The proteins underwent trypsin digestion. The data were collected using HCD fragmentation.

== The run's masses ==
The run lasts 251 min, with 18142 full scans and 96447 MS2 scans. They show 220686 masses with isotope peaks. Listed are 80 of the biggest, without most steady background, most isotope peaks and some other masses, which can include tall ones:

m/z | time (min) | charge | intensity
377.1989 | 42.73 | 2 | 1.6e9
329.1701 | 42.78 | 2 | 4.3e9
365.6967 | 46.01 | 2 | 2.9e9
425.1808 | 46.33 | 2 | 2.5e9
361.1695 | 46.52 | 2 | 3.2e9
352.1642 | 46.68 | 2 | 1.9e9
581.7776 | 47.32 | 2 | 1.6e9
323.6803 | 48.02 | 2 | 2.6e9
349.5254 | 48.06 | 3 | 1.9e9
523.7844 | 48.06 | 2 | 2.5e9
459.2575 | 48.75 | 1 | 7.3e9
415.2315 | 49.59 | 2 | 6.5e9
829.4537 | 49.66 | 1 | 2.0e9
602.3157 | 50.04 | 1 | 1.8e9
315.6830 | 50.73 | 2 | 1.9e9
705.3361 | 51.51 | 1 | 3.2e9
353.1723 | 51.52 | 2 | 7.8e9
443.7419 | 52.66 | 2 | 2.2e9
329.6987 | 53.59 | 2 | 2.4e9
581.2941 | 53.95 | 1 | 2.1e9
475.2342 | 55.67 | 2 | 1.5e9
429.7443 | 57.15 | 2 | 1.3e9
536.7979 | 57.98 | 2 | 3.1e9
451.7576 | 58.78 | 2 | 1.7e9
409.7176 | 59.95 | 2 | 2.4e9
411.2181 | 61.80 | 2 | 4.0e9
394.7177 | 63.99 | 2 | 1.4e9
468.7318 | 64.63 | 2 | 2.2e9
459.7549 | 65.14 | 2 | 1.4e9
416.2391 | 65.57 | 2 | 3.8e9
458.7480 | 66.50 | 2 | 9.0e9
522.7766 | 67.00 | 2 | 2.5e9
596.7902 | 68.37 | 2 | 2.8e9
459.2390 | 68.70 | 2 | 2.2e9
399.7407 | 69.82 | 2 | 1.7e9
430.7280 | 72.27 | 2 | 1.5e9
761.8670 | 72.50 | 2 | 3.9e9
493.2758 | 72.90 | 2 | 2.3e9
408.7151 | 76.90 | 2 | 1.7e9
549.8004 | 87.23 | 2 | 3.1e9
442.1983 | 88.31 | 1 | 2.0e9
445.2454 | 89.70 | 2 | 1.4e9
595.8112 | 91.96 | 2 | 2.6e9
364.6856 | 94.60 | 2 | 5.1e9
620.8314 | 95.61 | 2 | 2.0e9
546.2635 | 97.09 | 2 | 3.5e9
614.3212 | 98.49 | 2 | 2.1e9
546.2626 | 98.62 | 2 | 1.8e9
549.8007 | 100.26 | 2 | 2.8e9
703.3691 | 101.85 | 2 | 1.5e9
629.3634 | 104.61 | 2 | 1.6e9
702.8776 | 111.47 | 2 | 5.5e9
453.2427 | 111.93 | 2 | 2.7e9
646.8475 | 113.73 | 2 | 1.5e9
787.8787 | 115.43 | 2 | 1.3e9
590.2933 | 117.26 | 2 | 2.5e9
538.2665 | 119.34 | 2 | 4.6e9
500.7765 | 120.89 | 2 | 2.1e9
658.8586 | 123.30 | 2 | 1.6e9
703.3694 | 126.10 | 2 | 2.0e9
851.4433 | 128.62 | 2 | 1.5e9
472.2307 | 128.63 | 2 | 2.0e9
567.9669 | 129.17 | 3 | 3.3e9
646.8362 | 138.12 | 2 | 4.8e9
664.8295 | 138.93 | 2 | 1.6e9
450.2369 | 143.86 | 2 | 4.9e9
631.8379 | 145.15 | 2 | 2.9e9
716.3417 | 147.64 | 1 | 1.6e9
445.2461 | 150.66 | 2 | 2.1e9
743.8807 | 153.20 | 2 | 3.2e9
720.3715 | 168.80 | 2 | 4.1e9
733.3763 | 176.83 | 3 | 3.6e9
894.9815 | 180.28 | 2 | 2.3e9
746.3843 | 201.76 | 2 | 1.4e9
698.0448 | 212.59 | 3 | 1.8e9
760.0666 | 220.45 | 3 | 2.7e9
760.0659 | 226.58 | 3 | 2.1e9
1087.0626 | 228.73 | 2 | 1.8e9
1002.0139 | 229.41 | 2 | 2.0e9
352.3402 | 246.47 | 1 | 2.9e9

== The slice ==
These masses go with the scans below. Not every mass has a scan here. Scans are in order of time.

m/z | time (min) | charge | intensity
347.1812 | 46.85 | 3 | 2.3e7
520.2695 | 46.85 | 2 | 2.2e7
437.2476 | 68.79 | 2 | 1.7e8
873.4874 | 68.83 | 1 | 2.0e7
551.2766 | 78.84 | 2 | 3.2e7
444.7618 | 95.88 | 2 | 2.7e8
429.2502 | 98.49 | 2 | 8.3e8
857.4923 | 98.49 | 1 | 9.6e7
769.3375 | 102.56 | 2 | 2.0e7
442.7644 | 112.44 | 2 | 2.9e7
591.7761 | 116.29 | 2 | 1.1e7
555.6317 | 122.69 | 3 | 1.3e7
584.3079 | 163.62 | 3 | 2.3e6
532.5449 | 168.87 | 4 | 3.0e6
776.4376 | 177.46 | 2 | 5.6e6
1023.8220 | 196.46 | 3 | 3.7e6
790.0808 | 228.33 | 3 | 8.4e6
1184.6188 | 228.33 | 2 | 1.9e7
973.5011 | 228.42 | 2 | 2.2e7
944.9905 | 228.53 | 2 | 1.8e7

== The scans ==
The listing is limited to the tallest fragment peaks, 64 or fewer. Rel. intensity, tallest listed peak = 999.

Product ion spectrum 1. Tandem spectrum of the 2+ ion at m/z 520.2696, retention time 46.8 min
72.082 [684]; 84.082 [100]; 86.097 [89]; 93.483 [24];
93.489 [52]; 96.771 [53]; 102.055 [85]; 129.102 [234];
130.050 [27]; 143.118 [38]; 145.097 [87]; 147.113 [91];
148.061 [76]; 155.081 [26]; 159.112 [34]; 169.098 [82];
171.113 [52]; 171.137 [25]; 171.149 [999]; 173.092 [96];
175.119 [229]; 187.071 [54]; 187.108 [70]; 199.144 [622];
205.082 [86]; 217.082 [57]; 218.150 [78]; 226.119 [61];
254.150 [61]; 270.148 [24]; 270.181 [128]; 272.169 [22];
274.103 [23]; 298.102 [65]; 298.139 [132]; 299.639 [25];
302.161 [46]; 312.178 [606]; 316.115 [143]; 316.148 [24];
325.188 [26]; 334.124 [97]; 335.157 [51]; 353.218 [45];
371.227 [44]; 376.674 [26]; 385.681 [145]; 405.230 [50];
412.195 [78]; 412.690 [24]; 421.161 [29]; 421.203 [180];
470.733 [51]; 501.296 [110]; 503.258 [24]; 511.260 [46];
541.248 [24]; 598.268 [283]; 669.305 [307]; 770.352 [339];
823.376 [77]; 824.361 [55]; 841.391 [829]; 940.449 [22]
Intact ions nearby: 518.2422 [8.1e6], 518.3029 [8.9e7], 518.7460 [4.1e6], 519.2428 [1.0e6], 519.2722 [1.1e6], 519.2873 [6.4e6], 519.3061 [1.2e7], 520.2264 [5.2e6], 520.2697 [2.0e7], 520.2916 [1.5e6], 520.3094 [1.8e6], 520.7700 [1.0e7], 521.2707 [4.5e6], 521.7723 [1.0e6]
Match: VVATAGNDHR (99%)
Peak annotations: a2 171.15, y8 841.39, immonium V 72.08, b2 199.14, y2 312.18, y7 770.35, y6 669.31, y5 598.27, y1 175.12, y8^2 421.20, y7^2 385.68, b3 270.18, internal AT 173.09, internal AT-CO 145.10, y8-H2O^2 412.20, y8-H2O 823.38, y8-NH3 824.36, internal VA 171.11, y9^2 470.73, y6^2 335.16, p-H2O^2 511.26, b4-H2O 353.22, b4 371.23, internal VA-CO 143.12, internal AT-H2O 155.08, y7-H2O^2 376.67, y5^2 299.64, y4 541.25, y8-NH3^2 412.69

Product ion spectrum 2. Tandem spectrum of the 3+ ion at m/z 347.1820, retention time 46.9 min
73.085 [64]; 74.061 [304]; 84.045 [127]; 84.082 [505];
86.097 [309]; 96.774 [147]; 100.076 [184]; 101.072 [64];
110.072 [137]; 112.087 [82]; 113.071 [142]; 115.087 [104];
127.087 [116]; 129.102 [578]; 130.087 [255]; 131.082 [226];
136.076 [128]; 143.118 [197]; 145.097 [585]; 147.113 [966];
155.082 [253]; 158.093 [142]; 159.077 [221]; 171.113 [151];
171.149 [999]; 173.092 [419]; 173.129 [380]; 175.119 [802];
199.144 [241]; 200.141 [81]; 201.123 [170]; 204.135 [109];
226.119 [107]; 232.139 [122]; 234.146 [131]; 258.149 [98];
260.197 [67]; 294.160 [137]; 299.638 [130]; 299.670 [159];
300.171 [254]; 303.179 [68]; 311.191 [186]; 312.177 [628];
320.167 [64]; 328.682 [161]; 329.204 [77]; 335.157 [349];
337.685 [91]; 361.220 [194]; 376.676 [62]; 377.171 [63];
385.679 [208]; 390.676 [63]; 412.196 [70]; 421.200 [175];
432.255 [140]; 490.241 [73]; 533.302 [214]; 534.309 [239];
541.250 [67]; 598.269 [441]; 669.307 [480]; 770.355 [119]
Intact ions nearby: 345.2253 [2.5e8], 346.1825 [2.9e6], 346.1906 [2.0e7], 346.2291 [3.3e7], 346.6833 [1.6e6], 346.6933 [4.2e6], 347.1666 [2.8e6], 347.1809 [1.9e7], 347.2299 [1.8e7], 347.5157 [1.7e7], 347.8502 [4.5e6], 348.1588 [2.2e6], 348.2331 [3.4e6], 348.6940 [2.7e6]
Same neutral mass as scan 1, at another charge and at about the same time. The peaks in common include scan 1's y4, y5, y5^2, y6, y6^2, y7, y7^2 and y8^2.
Match: VVATAGNDHR (99%)
Peak annotations: a2 171.15, y1 175.12, y2 312.18, y6 669.31, y5 598.27, y6^2 335.16, immonium T 74.06, b2 199.14, y7^2 385.68, y8^2 421.20, y1-NH3 158.09, immonium H 110.07, y5^2 299.64, y7 770.36, immonium R-NH3 112.09, y8-H2O^2 412.20, y4 541.25, y7-NH3^2 377.17, y7-H2O^2 376.68

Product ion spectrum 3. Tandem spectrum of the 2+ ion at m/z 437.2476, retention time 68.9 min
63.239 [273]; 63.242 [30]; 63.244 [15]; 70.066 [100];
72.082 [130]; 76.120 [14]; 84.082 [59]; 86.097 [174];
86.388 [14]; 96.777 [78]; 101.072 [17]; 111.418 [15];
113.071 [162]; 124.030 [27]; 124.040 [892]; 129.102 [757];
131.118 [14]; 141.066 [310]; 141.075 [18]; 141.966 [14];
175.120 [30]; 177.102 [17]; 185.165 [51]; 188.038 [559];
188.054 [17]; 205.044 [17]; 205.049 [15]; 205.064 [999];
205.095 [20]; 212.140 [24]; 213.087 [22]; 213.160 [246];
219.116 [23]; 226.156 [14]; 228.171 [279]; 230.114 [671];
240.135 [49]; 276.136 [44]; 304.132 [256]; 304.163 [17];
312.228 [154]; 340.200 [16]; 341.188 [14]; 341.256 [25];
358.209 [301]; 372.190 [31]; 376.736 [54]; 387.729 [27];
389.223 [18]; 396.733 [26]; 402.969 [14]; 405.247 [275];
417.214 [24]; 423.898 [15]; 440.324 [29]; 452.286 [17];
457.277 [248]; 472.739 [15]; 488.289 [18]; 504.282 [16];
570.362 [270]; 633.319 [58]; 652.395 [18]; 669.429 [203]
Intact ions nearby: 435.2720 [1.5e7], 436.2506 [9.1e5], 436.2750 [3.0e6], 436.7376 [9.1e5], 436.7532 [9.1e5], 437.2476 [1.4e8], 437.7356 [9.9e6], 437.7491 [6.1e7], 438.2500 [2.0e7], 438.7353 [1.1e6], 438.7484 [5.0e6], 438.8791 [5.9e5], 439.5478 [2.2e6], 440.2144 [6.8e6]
Match: GM[Oxidation]VLVKPN (99%)
Peak annotations: b2 205.06, y2 230.11, b2-CH4SO 141.07, y3 358.21, internal VK 228.17, p-CH4SO^2 405.25, y5 570.36, b3 304.13, y4 457.28, internal VL 213.16, y6 669.43, immonium L/I 86.10, internal VLV 312.23, immonium V 72.08, immonium P 70.07, immonium K-NH3 84.08, internal VL-CO 185.17, b3-CH4SO 240.14, a3 276.14, internal VLVK 440.32, internal LVK 341.26, b4 417.21, y2-NH3 213.09, a4 389.22, b5-CH4SO 452.29, y3-H2O 340.20, internal KP 226.16

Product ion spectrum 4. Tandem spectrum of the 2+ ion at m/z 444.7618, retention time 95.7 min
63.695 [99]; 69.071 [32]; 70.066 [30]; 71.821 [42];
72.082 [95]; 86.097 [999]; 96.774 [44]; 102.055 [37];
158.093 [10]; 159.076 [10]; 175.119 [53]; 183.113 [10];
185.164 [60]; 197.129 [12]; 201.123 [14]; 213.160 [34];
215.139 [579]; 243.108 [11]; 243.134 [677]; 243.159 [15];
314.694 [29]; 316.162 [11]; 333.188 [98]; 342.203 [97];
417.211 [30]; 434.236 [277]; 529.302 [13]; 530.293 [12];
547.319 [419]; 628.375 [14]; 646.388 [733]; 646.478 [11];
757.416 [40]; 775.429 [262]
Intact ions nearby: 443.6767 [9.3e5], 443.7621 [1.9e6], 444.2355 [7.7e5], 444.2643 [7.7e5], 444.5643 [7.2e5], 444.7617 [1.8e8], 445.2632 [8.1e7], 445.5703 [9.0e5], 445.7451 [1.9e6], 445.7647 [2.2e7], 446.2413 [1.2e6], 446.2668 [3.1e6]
Match: IEVLTGTR (99%)
Peak annotations: immonium L/I 86.10, y6 646.39, b2 243.13, a2 215.14, y5 547.32, y4 434.24, y7 775.43, y3 333.19, b3 342.20, immonium V 72.08, internal VL-CO 185.16, y1 175.12, y7-H2O 757.42, immonium E 102.06, internal VL 213.16, y4-NH3 417.21, y6-H2O^2 314.69, y6-H2O 628.38, y5-NH3 530.29, y3-NH3 316.16, y1-NH3 158.09, internal TG 159.08

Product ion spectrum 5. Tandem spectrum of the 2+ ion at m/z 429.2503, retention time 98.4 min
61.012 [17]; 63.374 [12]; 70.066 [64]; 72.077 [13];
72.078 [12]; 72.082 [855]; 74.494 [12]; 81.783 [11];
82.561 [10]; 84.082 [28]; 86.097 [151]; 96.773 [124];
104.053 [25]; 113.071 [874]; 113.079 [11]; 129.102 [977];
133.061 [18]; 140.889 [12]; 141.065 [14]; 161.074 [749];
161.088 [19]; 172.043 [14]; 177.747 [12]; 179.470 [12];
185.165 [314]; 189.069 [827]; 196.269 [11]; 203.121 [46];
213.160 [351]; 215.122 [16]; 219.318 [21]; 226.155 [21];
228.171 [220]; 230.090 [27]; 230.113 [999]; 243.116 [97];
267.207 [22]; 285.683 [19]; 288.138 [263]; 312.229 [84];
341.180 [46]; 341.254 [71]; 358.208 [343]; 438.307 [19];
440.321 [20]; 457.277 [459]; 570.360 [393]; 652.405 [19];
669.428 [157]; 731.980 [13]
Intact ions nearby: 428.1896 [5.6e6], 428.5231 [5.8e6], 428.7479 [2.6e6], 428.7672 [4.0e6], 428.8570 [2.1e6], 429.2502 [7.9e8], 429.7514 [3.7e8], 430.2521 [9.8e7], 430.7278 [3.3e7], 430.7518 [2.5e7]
Relative to scan 3, this peptide measures about 15.99 Da lighter. Recurring here: scan 3's y2, y3, y4, y5 and y6. Shifted by that mass: scan 3's b2 to 189.07, b3 to 288.14.
Match: GMVLVKPN (99%)
Peak annotations: y2 230.11, immonium V 72.08, b2 189.07, a2 161.07, y4 457.28, y5 570.36, internal VL 213.16, y3 358.21, internal VL-CO 185.17, b3 288.14, internal VK 228.17, y6 669.43, immonium L/I 86.10, internal VLV 312.23, internal LVK 341.25, immonium P 70.07, y3-NH3 341.18, immonium K-NH3 84.08, immonium M 104.05, internal KP 226.16, internal VLVK 440.32, y5^2 285.68, y6-NH3 652.41, internal LVKP 438.31, y1 133.06

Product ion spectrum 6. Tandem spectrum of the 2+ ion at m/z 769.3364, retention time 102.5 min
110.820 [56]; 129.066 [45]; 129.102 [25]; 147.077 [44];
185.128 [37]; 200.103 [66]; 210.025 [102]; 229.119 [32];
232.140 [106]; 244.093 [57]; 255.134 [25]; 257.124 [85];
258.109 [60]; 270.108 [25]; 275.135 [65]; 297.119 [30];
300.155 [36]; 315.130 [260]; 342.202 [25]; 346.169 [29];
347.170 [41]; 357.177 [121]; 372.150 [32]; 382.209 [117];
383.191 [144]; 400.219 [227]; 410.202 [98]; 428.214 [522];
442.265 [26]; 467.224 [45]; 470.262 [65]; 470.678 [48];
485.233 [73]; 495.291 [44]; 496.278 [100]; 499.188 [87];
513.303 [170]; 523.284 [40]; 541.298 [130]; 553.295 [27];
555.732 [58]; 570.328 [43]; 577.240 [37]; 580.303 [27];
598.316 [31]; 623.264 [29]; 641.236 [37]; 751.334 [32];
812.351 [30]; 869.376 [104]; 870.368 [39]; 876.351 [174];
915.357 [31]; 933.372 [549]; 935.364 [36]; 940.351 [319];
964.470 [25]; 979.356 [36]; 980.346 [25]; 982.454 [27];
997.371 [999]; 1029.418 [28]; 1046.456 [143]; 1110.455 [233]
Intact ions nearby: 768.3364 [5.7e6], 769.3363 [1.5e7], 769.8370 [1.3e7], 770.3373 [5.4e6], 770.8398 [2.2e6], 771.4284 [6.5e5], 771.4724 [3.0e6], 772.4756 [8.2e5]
Match: AGADLIGPSDM[Oxidation]M[Oxidation]DGR (99%)
Peak annotations: y9 997.37, y9-CH4SO 933.37, b5 428.21, y8 940.35, b4 315.13, y10 1110.46, a5 400.22, y8-CH4SO 876.35, a6 513.30, y10-CH4SO 1046.46, b6 541.30, internal GADL 357.18, y2 232.14, b5-H2O 410.20, y9^2 499.19, b3 200.10, y10^2 555.73, internal GAD 244.09, y8^2 470.68, b2 129.07, a7 570.33, y3 347.17, b6-H2O 523.28, y5-CH4SO 577.24, y5 641.24, y9-H2O 979.36, internal ADL 300.16, internal DL 229.12, b7 598.32, b4-H2O 297.12, b7-H2O 580.30, internal DLI 342.20, y9-NH3 980.35

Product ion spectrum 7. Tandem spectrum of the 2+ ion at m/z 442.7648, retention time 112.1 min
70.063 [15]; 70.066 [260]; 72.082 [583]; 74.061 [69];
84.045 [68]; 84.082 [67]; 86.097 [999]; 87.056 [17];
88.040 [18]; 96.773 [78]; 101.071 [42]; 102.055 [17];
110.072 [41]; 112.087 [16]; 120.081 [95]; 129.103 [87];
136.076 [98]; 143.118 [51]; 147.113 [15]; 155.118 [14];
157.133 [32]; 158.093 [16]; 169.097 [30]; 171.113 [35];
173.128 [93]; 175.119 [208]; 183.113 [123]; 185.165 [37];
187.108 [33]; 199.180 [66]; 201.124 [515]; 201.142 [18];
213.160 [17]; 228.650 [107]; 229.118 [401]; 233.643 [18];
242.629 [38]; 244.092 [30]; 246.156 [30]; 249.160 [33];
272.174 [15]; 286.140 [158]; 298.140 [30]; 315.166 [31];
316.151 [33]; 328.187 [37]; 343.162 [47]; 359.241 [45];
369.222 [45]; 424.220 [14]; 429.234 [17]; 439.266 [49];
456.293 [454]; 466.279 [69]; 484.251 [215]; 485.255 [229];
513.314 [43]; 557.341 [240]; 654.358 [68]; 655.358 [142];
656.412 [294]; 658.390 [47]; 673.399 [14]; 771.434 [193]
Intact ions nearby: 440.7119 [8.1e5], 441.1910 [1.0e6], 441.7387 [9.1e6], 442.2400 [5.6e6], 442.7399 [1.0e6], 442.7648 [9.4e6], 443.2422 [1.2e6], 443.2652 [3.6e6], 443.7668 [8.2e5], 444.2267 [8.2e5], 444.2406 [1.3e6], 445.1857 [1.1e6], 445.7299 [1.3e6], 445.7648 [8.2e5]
Match: LDVTPAIR (99%)
Peak annotations: immonium L/I 86.10, immonium V 72.08, a2 201.12, y4 456.29, b2 229.12, y6 656.41, immonium P 70.07, y5 557.34, y1 175.12, y7 771.43, y4^2 228.65, immonium T 74.06, y4-NH3 439.27, y3 359.24, b3 328.19, internal DVT 316.15, internal DVT-H2O 298.14, internal PA 169.10, immonium D 88.04, b4 429.23, y1-NH3 158.09, immonium R-NH3 112.09

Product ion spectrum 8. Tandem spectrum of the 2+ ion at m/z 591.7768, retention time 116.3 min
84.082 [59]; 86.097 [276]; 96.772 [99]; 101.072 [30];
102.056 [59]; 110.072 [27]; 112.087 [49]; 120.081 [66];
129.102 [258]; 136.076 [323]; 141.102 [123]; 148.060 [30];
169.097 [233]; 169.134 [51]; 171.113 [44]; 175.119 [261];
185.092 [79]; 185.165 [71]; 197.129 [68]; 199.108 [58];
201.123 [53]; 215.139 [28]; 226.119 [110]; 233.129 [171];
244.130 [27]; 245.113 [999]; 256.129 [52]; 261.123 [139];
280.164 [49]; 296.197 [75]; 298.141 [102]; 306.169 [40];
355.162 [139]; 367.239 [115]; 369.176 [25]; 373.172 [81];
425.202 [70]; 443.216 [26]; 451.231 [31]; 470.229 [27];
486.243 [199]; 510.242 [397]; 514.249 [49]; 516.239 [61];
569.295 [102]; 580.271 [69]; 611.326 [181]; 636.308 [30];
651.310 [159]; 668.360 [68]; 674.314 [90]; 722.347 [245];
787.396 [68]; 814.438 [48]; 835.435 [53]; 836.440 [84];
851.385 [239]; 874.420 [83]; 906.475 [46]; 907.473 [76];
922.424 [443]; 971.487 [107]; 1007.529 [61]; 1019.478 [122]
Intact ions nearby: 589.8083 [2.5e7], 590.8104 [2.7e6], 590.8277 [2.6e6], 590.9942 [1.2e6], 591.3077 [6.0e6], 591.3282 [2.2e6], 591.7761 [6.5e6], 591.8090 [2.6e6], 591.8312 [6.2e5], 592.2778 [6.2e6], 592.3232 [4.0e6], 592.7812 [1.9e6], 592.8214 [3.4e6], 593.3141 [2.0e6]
Match: YPAEAAEFER (99%)
Peak annotations: y8 922.42, y9^2 510.24, immonium Y 136.08, y1 175.12, y6 722.35, y7 851.39, a2 233.13, y5 651.31, b2 261.12, y9 1019.48, internal PAE 298.14, y4 580.27, immonium F 120.08, immonium E 102.06, immonium R-NH3 112.09, y3 451.23, internal PAEA 369.18

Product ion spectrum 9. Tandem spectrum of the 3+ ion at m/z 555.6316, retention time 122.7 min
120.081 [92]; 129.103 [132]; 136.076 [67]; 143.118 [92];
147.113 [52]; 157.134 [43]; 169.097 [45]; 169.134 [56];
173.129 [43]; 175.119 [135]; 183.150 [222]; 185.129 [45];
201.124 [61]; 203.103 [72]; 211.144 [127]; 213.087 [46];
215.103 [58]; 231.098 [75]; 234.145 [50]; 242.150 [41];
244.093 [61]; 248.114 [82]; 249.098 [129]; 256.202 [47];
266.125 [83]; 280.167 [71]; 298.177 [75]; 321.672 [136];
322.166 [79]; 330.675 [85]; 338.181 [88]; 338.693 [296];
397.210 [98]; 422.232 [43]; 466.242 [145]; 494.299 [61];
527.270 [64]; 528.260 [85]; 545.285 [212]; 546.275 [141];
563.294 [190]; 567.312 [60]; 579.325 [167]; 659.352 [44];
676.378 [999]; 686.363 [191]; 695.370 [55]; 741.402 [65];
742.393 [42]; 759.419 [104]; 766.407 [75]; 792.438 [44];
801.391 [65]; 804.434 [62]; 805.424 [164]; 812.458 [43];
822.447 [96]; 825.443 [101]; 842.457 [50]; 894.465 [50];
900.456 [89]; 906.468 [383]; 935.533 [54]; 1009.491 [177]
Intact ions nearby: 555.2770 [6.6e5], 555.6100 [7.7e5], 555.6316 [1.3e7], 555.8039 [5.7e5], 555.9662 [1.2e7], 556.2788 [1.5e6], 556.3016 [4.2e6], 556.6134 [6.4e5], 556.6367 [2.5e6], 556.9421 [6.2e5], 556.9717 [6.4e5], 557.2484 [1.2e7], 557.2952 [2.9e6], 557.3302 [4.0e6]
Match: QHPISPVTEPLQYR (99%)
Peak annotations: y5 676.38, y7 906.47, y5^2 338.69, internal PI-CO 183.15, b5-H2O 545.29, b5 563.29, y4 579.33, y6 805.42, y3 466.24, b6-H2O^2 321.67, y1 175.12, b2-NH3 249.10, internal PI 211.14, b7 759.42, y2 338.18, b6^2 330.68, b2 266.13, b2-H2O 248.11, b6-NH3^2 322.17, internal TE 231.10, internal PIS 298.18, internal TE-CO 203.10, internal PIS-H2O 280.17, immonium Y 136.08, b7-H2O 741.40, internal IS 201.12, internal PISPV 494.30, b8-H2O 842.46, internal TE-H2O 213.09, y5-NH3 659.35, internal IS-CO 173.13, b7-NH3 742.39, internal LQ 242.15

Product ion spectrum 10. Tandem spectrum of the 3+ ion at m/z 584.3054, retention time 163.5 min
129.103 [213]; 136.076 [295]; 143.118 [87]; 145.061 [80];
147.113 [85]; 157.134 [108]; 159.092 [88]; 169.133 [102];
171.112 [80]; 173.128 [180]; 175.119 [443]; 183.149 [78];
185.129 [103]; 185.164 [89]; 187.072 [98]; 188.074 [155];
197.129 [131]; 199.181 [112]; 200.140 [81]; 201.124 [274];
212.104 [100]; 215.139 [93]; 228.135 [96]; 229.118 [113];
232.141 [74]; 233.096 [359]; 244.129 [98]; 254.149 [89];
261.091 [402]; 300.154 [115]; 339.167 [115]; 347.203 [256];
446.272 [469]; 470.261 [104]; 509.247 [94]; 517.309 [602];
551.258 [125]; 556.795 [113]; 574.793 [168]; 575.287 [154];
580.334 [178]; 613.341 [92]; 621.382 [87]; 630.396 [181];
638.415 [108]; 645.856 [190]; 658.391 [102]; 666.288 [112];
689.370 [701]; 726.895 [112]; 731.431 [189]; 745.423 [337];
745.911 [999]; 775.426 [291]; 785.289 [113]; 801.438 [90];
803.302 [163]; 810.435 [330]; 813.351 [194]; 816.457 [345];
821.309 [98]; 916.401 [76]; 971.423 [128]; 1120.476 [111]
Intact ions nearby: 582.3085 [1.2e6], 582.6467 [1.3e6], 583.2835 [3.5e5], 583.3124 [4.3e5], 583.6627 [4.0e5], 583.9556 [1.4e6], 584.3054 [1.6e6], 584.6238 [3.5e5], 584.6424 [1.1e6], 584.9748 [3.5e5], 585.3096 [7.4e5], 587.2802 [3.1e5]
Match: SGETEDVTIADLAVATR as its M+3 isotope (90%)
Peak annotations: y5 517.31, y4 446.27, y1 175.12, y8 816.46, y7 745.42, y3 347.20, y6 630.40, internal IAD 300.15, b2 145.06

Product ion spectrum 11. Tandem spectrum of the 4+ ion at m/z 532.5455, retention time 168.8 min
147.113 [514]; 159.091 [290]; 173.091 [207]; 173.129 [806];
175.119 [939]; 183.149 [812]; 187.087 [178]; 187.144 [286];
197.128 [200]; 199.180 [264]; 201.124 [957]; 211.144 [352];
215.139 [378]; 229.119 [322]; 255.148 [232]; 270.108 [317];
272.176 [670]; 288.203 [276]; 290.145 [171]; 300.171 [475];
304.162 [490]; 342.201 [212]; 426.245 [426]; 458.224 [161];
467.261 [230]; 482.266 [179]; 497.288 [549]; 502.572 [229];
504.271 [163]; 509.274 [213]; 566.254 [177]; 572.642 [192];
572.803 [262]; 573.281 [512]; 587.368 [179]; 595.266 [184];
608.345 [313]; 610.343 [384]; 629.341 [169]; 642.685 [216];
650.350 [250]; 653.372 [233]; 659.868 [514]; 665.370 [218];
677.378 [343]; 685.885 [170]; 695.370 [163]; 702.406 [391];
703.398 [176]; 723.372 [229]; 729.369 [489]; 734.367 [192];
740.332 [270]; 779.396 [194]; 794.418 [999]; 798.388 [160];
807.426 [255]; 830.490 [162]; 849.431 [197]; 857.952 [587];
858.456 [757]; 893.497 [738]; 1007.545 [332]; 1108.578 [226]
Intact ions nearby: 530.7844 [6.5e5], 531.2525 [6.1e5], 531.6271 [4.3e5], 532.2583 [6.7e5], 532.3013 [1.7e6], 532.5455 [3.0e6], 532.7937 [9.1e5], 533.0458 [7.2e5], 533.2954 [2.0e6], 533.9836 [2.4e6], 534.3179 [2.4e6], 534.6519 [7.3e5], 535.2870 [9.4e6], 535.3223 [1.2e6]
Match: IWITNEIIHNPSVNAHLR (99%)
Peak annotations: y1 175.12, y15^2 iso1 858.46, y8 893.50, a2 272.18, y15^2 857.95, b2 300.17, y5 610.34, y12-NH3^2 677.38, y9 1007.55, immonium W 159.09, y2 288.20, y10^2 572.80, y14^2 807.43, y15-NH3^2 849.43, y12^2 685.89, y11^2 629.34, y9^2 504.27, internal ITNE 458.22

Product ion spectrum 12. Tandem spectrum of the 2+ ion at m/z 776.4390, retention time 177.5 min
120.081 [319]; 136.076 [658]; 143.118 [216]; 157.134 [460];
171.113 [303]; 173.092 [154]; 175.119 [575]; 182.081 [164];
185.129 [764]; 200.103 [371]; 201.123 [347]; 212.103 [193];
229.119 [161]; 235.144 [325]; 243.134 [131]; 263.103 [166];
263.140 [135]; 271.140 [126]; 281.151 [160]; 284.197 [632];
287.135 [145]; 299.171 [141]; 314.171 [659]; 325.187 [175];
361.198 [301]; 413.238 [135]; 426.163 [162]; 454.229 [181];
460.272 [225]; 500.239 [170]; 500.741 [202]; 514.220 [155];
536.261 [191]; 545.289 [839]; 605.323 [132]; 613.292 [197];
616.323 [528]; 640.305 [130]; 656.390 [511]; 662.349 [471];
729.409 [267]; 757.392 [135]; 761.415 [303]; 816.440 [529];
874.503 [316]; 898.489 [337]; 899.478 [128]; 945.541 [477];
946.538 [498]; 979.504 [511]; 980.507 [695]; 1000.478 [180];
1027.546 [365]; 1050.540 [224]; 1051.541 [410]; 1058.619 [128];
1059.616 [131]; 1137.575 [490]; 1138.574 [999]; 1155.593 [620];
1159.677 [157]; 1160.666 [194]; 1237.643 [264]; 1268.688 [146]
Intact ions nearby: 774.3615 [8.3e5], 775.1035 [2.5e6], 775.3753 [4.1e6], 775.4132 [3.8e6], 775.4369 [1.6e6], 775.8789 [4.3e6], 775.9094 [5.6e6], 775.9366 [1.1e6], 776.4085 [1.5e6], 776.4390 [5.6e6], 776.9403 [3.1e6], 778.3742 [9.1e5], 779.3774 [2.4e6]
Match: GLLIQENQPVVWR (99%)
Peak annotations: y9-NH3 1138.57, b3 284.20, y9 1155.59, y1 175.12, y5 656.39, y9-H2O 1137.58, y8 1027.55, y7 898.49, b2 171.11, y2 361.20, y3 460.27, a2 143.12, internal QPV 325.19, y10 1268.69

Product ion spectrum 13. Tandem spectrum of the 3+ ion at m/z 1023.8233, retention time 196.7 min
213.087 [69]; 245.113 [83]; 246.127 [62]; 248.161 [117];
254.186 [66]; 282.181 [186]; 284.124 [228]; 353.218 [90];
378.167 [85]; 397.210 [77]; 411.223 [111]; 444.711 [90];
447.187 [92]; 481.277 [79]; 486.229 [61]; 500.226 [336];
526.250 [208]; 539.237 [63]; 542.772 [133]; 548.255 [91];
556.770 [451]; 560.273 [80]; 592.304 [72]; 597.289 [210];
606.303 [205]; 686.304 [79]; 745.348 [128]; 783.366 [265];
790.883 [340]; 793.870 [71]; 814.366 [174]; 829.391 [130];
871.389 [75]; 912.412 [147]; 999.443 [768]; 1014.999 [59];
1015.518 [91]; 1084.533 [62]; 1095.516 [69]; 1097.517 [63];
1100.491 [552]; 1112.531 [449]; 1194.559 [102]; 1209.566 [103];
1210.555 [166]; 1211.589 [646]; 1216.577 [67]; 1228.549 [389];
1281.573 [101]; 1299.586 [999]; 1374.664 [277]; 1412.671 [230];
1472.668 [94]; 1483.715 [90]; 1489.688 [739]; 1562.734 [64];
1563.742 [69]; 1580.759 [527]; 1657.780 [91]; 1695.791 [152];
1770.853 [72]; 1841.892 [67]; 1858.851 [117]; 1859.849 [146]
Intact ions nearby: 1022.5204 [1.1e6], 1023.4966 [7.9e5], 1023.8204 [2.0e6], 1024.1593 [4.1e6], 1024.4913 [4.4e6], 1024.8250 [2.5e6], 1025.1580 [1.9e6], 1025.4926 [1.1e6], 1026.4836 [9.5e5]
Match: unassigned

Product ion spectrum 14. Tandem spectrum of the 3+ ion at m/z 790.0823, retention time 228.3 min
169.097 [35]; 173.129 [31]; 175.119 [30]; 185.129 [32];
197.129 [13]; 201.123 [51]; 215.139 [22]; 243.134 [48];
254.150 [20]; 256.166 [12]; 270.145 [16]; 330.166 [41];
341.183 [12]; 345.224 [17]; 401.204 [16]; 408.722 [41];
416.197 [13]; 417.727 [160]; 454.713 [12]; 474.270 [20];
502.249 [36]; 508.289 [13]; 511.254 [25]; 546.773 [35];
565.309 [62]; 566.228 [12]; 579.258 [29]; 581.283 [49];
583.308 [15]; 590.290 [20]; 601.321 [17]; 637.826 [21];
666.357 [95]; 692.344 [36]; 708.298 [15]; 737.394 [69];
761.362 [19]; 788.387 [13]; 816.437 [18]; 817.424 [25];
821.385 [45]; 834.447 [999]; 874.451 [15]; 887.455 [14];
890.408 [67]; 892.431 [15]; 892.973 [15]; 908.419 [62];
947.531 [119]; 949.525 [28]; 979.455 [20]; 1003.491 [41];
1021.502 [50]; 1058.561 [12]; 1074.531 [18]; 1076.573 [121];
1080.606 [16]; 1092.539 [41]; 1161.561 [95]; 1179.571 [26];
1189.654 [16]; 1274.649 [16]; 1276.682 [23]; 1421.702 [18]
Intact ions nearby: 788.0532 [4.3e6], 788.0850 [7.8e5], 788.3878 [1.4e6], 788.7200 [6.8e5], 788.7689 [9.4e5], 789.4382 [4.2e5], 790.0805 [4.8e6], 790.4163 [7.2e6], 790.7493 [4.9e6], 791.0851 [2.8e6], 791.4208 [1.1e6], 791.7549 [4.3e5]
Match: LAAC[Carbamidomethyl]FLESLATLEIPATGYGIR as its M+2 isotope (90%)
Peak annotations: y8 834.45, y8^2 417.73, y10 1076.57, y9 947.53, y6 666.36, y7 737.39, y5 565.31, internal SL 201.12, internal LE 243.13, y8-H2O^2 408.72, internal LES 330.17, internal PA 169.10, b2 185.13, internal SL-CO 173.13, y1 175.12, y8-NH3 817.42, internal TL 215.14, y9^2 474.27, y8-H2O 816.44, y3 345.22, internal ESLA 401.20, y11 1189.65, internal PAT 270.15, b8 892.43, y4 508.29, b4 416.20, internal TL-H2O 197.13, b3 256.17, y10-H2O 1058.56

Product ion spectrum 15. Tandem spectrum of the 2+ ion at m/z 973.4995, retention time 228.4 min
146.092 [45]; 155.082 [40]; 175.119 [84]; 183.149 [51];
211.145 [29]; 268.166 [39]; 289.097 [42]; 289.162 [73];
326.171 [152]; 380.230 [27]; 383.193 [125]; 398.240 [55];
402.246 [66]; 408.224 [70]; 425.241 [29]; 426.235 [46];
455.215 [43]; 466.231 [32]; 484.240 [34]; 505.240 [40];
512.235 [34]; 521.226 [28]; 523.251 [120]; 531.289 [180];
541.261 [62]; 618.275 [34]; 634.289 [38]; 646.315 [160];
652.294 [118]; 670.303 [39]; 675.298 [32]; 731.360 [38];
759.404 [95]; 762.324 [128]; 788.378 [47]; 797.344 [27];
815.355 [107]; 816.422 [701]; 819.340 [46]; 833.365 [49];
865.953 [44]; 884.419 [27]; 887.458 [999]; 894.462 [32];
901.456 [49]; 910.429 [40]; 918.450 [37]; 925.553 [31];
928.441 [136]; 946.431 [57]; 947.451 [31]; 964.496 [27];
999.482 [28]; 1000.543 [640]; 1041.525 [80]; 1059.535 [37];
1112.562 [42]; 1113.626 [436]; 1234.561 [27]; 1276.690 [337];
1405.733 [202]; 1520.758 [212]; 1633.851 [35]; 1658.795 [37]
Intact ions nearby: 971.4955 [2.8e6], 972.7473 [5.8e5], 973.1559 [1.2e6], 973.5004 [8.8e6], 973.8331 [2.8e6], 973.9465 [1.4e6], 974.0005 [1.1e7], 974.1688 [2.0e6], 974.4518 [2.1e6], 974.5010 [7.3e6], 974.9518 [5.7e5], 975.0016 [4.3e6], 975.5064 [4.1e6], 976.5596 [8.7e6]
Match: GTGPLDEYLIAGLDEINR (99%)
Peak annotations: y8 887.46, y7 816.42, y9 1000.54, y10 1113.63, y11 1276.69, y13 1520.76, y12 1405.73, y4 531.29, y5 646.32, internal PLD 326.17, b9-H2O 928.44, internal GPLD 383.19, b6-H2O 523.25, b7-H2O 652.29, b8-H2O 815.36, y6 759.40, y1 175.12, b10-H2O 1041.53, y2 289.16, b5-H2O 408.22, y3 402.25, b6 541.26, a5 398.24, internal PL-CO 183.15, b8 833.37, b5 426.24, y15^2 865.95, internal PLDE 455.22, b11-H2O 1112.56, internal GP 155.08, internal GPL 268.17, b7 670.30, internal PLDEYL 731.36, b10 1059.54, y14 1633.85, internal PLDEY 618.28, y16^2 894.46, internal PL 211.15, internal LDEY 521.23, p-H2O^2 964.50

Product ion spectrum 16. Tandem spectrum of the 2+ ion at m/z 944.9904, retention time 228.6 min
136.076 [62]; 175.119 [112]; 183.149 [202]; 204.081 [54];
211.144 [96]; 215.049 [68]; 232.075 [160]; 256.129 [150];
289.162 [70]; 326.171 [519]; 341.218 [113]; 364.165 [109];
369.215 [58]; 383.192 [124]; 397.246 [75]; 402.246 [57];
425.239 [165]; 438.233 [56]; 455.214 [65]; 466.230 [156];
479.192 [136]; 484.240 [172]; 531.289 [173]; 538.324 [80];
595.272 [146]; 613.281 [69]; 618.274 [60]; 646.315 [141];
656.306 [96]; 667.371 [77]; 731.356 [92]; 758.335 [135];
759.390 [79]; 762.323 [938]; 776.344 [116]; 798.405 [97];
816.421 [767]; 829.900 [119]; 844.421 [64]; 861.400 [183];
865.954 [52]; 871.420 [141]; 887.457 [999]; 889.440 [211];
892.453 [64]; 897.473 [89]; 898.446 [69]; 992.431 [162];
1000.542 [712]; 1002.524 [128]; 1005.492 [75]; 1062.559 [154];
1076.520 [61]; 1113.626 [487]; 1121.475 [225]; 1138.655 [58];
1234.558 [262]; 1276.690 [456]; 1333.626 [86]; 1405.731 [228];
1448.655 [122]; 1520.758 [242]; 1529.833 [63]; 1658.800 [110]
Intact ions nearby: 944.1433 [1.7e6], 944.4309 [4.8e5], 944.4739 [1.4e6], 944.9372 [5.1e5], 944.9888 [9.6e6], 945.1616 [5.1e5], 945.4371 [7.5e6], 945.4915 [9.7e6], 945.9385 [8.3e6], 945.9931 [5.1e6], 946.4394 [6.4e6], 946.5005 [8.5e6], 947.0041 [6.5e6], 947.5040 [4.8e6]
Against scan 15, the neutral mass is about 57.02 Da lighter. The peaks in common include that scan's y7, y8, y9, y10, y11, y12, y13 and y15^2. Shifted by that mass: that scan's b5 to 369.22 (b4 here), b6 to 484.24 (b5 here), b7 to 613.28 (b6 here), b8 to 776.34 (b7 here).
Match: TGPLDEYLIAGLDEINR (99%)
Peak annotations: y8 887.46, y7 816.42, y9 1000.54, internal PLD 326.17, y10 1113.63, y11 1276.69, y13 1520.76, y12 1405.73, internal PL-CO 183.15, y4 531.29, b5 484.24, b5-H2O 466.23, b3 256.13, b6-H2O 595.27, y5 646.32, b8-H2O 871.42, b7-H2O 758.34, internal GPLD 383.19, b7 776.34, a4 341.22, y1 175.12, y7-H2O 798.41, internal PL 211.14, internal PLDEYL 731.36, y2 289.16, b6 613.28, internal PLDE 455.21, immonium Y 136.08, internal PLDEY 618.27, b4 369.22, y3 402.25, y15^2 865.95

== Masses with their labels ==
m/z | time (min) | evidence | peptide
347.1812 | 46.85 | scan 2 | VVATAGNDHR
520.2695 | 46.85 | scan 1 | VVATAGNDHR
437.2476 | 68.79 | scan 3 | GM[Oxidation]VLVKPN
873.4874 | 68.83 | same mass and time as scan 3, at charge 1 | GM[Oxidation]VLVKPN
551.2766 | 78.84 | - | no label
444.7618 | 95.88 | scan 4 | IEVLTGTR
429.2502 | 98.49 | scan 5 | GMVLVKPN
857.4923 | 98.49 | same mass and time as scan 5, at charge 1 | GMVLVKPN
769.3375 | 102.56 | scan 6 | AGADLIGPSDM[Oxidation]M[Oxidation]DGR
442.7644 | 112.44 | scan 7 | LDVTPAIR
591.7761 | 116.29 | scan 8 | YPAEAAEFER
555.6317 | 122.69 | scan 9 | QHPISPVTEPLQYR
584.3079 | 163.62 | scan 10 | SGETEDVTIADLAVATR as its M+3 isotope
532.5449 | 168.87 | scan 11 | IWITNEIIHNPSVNAHLR
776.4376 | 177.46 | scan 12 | GLLIQENQPVVWR
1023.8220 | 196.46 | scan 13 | no label
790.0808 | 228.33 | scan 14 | LAAC[Carbamidomethyl]FLESLATLEIPATGYGIR as its M+2 isotope
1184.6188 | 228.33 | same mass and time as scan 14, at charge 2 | LAAC[Carbamidomethyl]FLESLATLEIPATGYGIR as its M+2 isotope
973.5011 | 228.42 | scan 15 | GTGPLDEYLIAGLDEINR
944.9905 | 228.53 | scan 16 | TGPLDEYLIAGLDEINR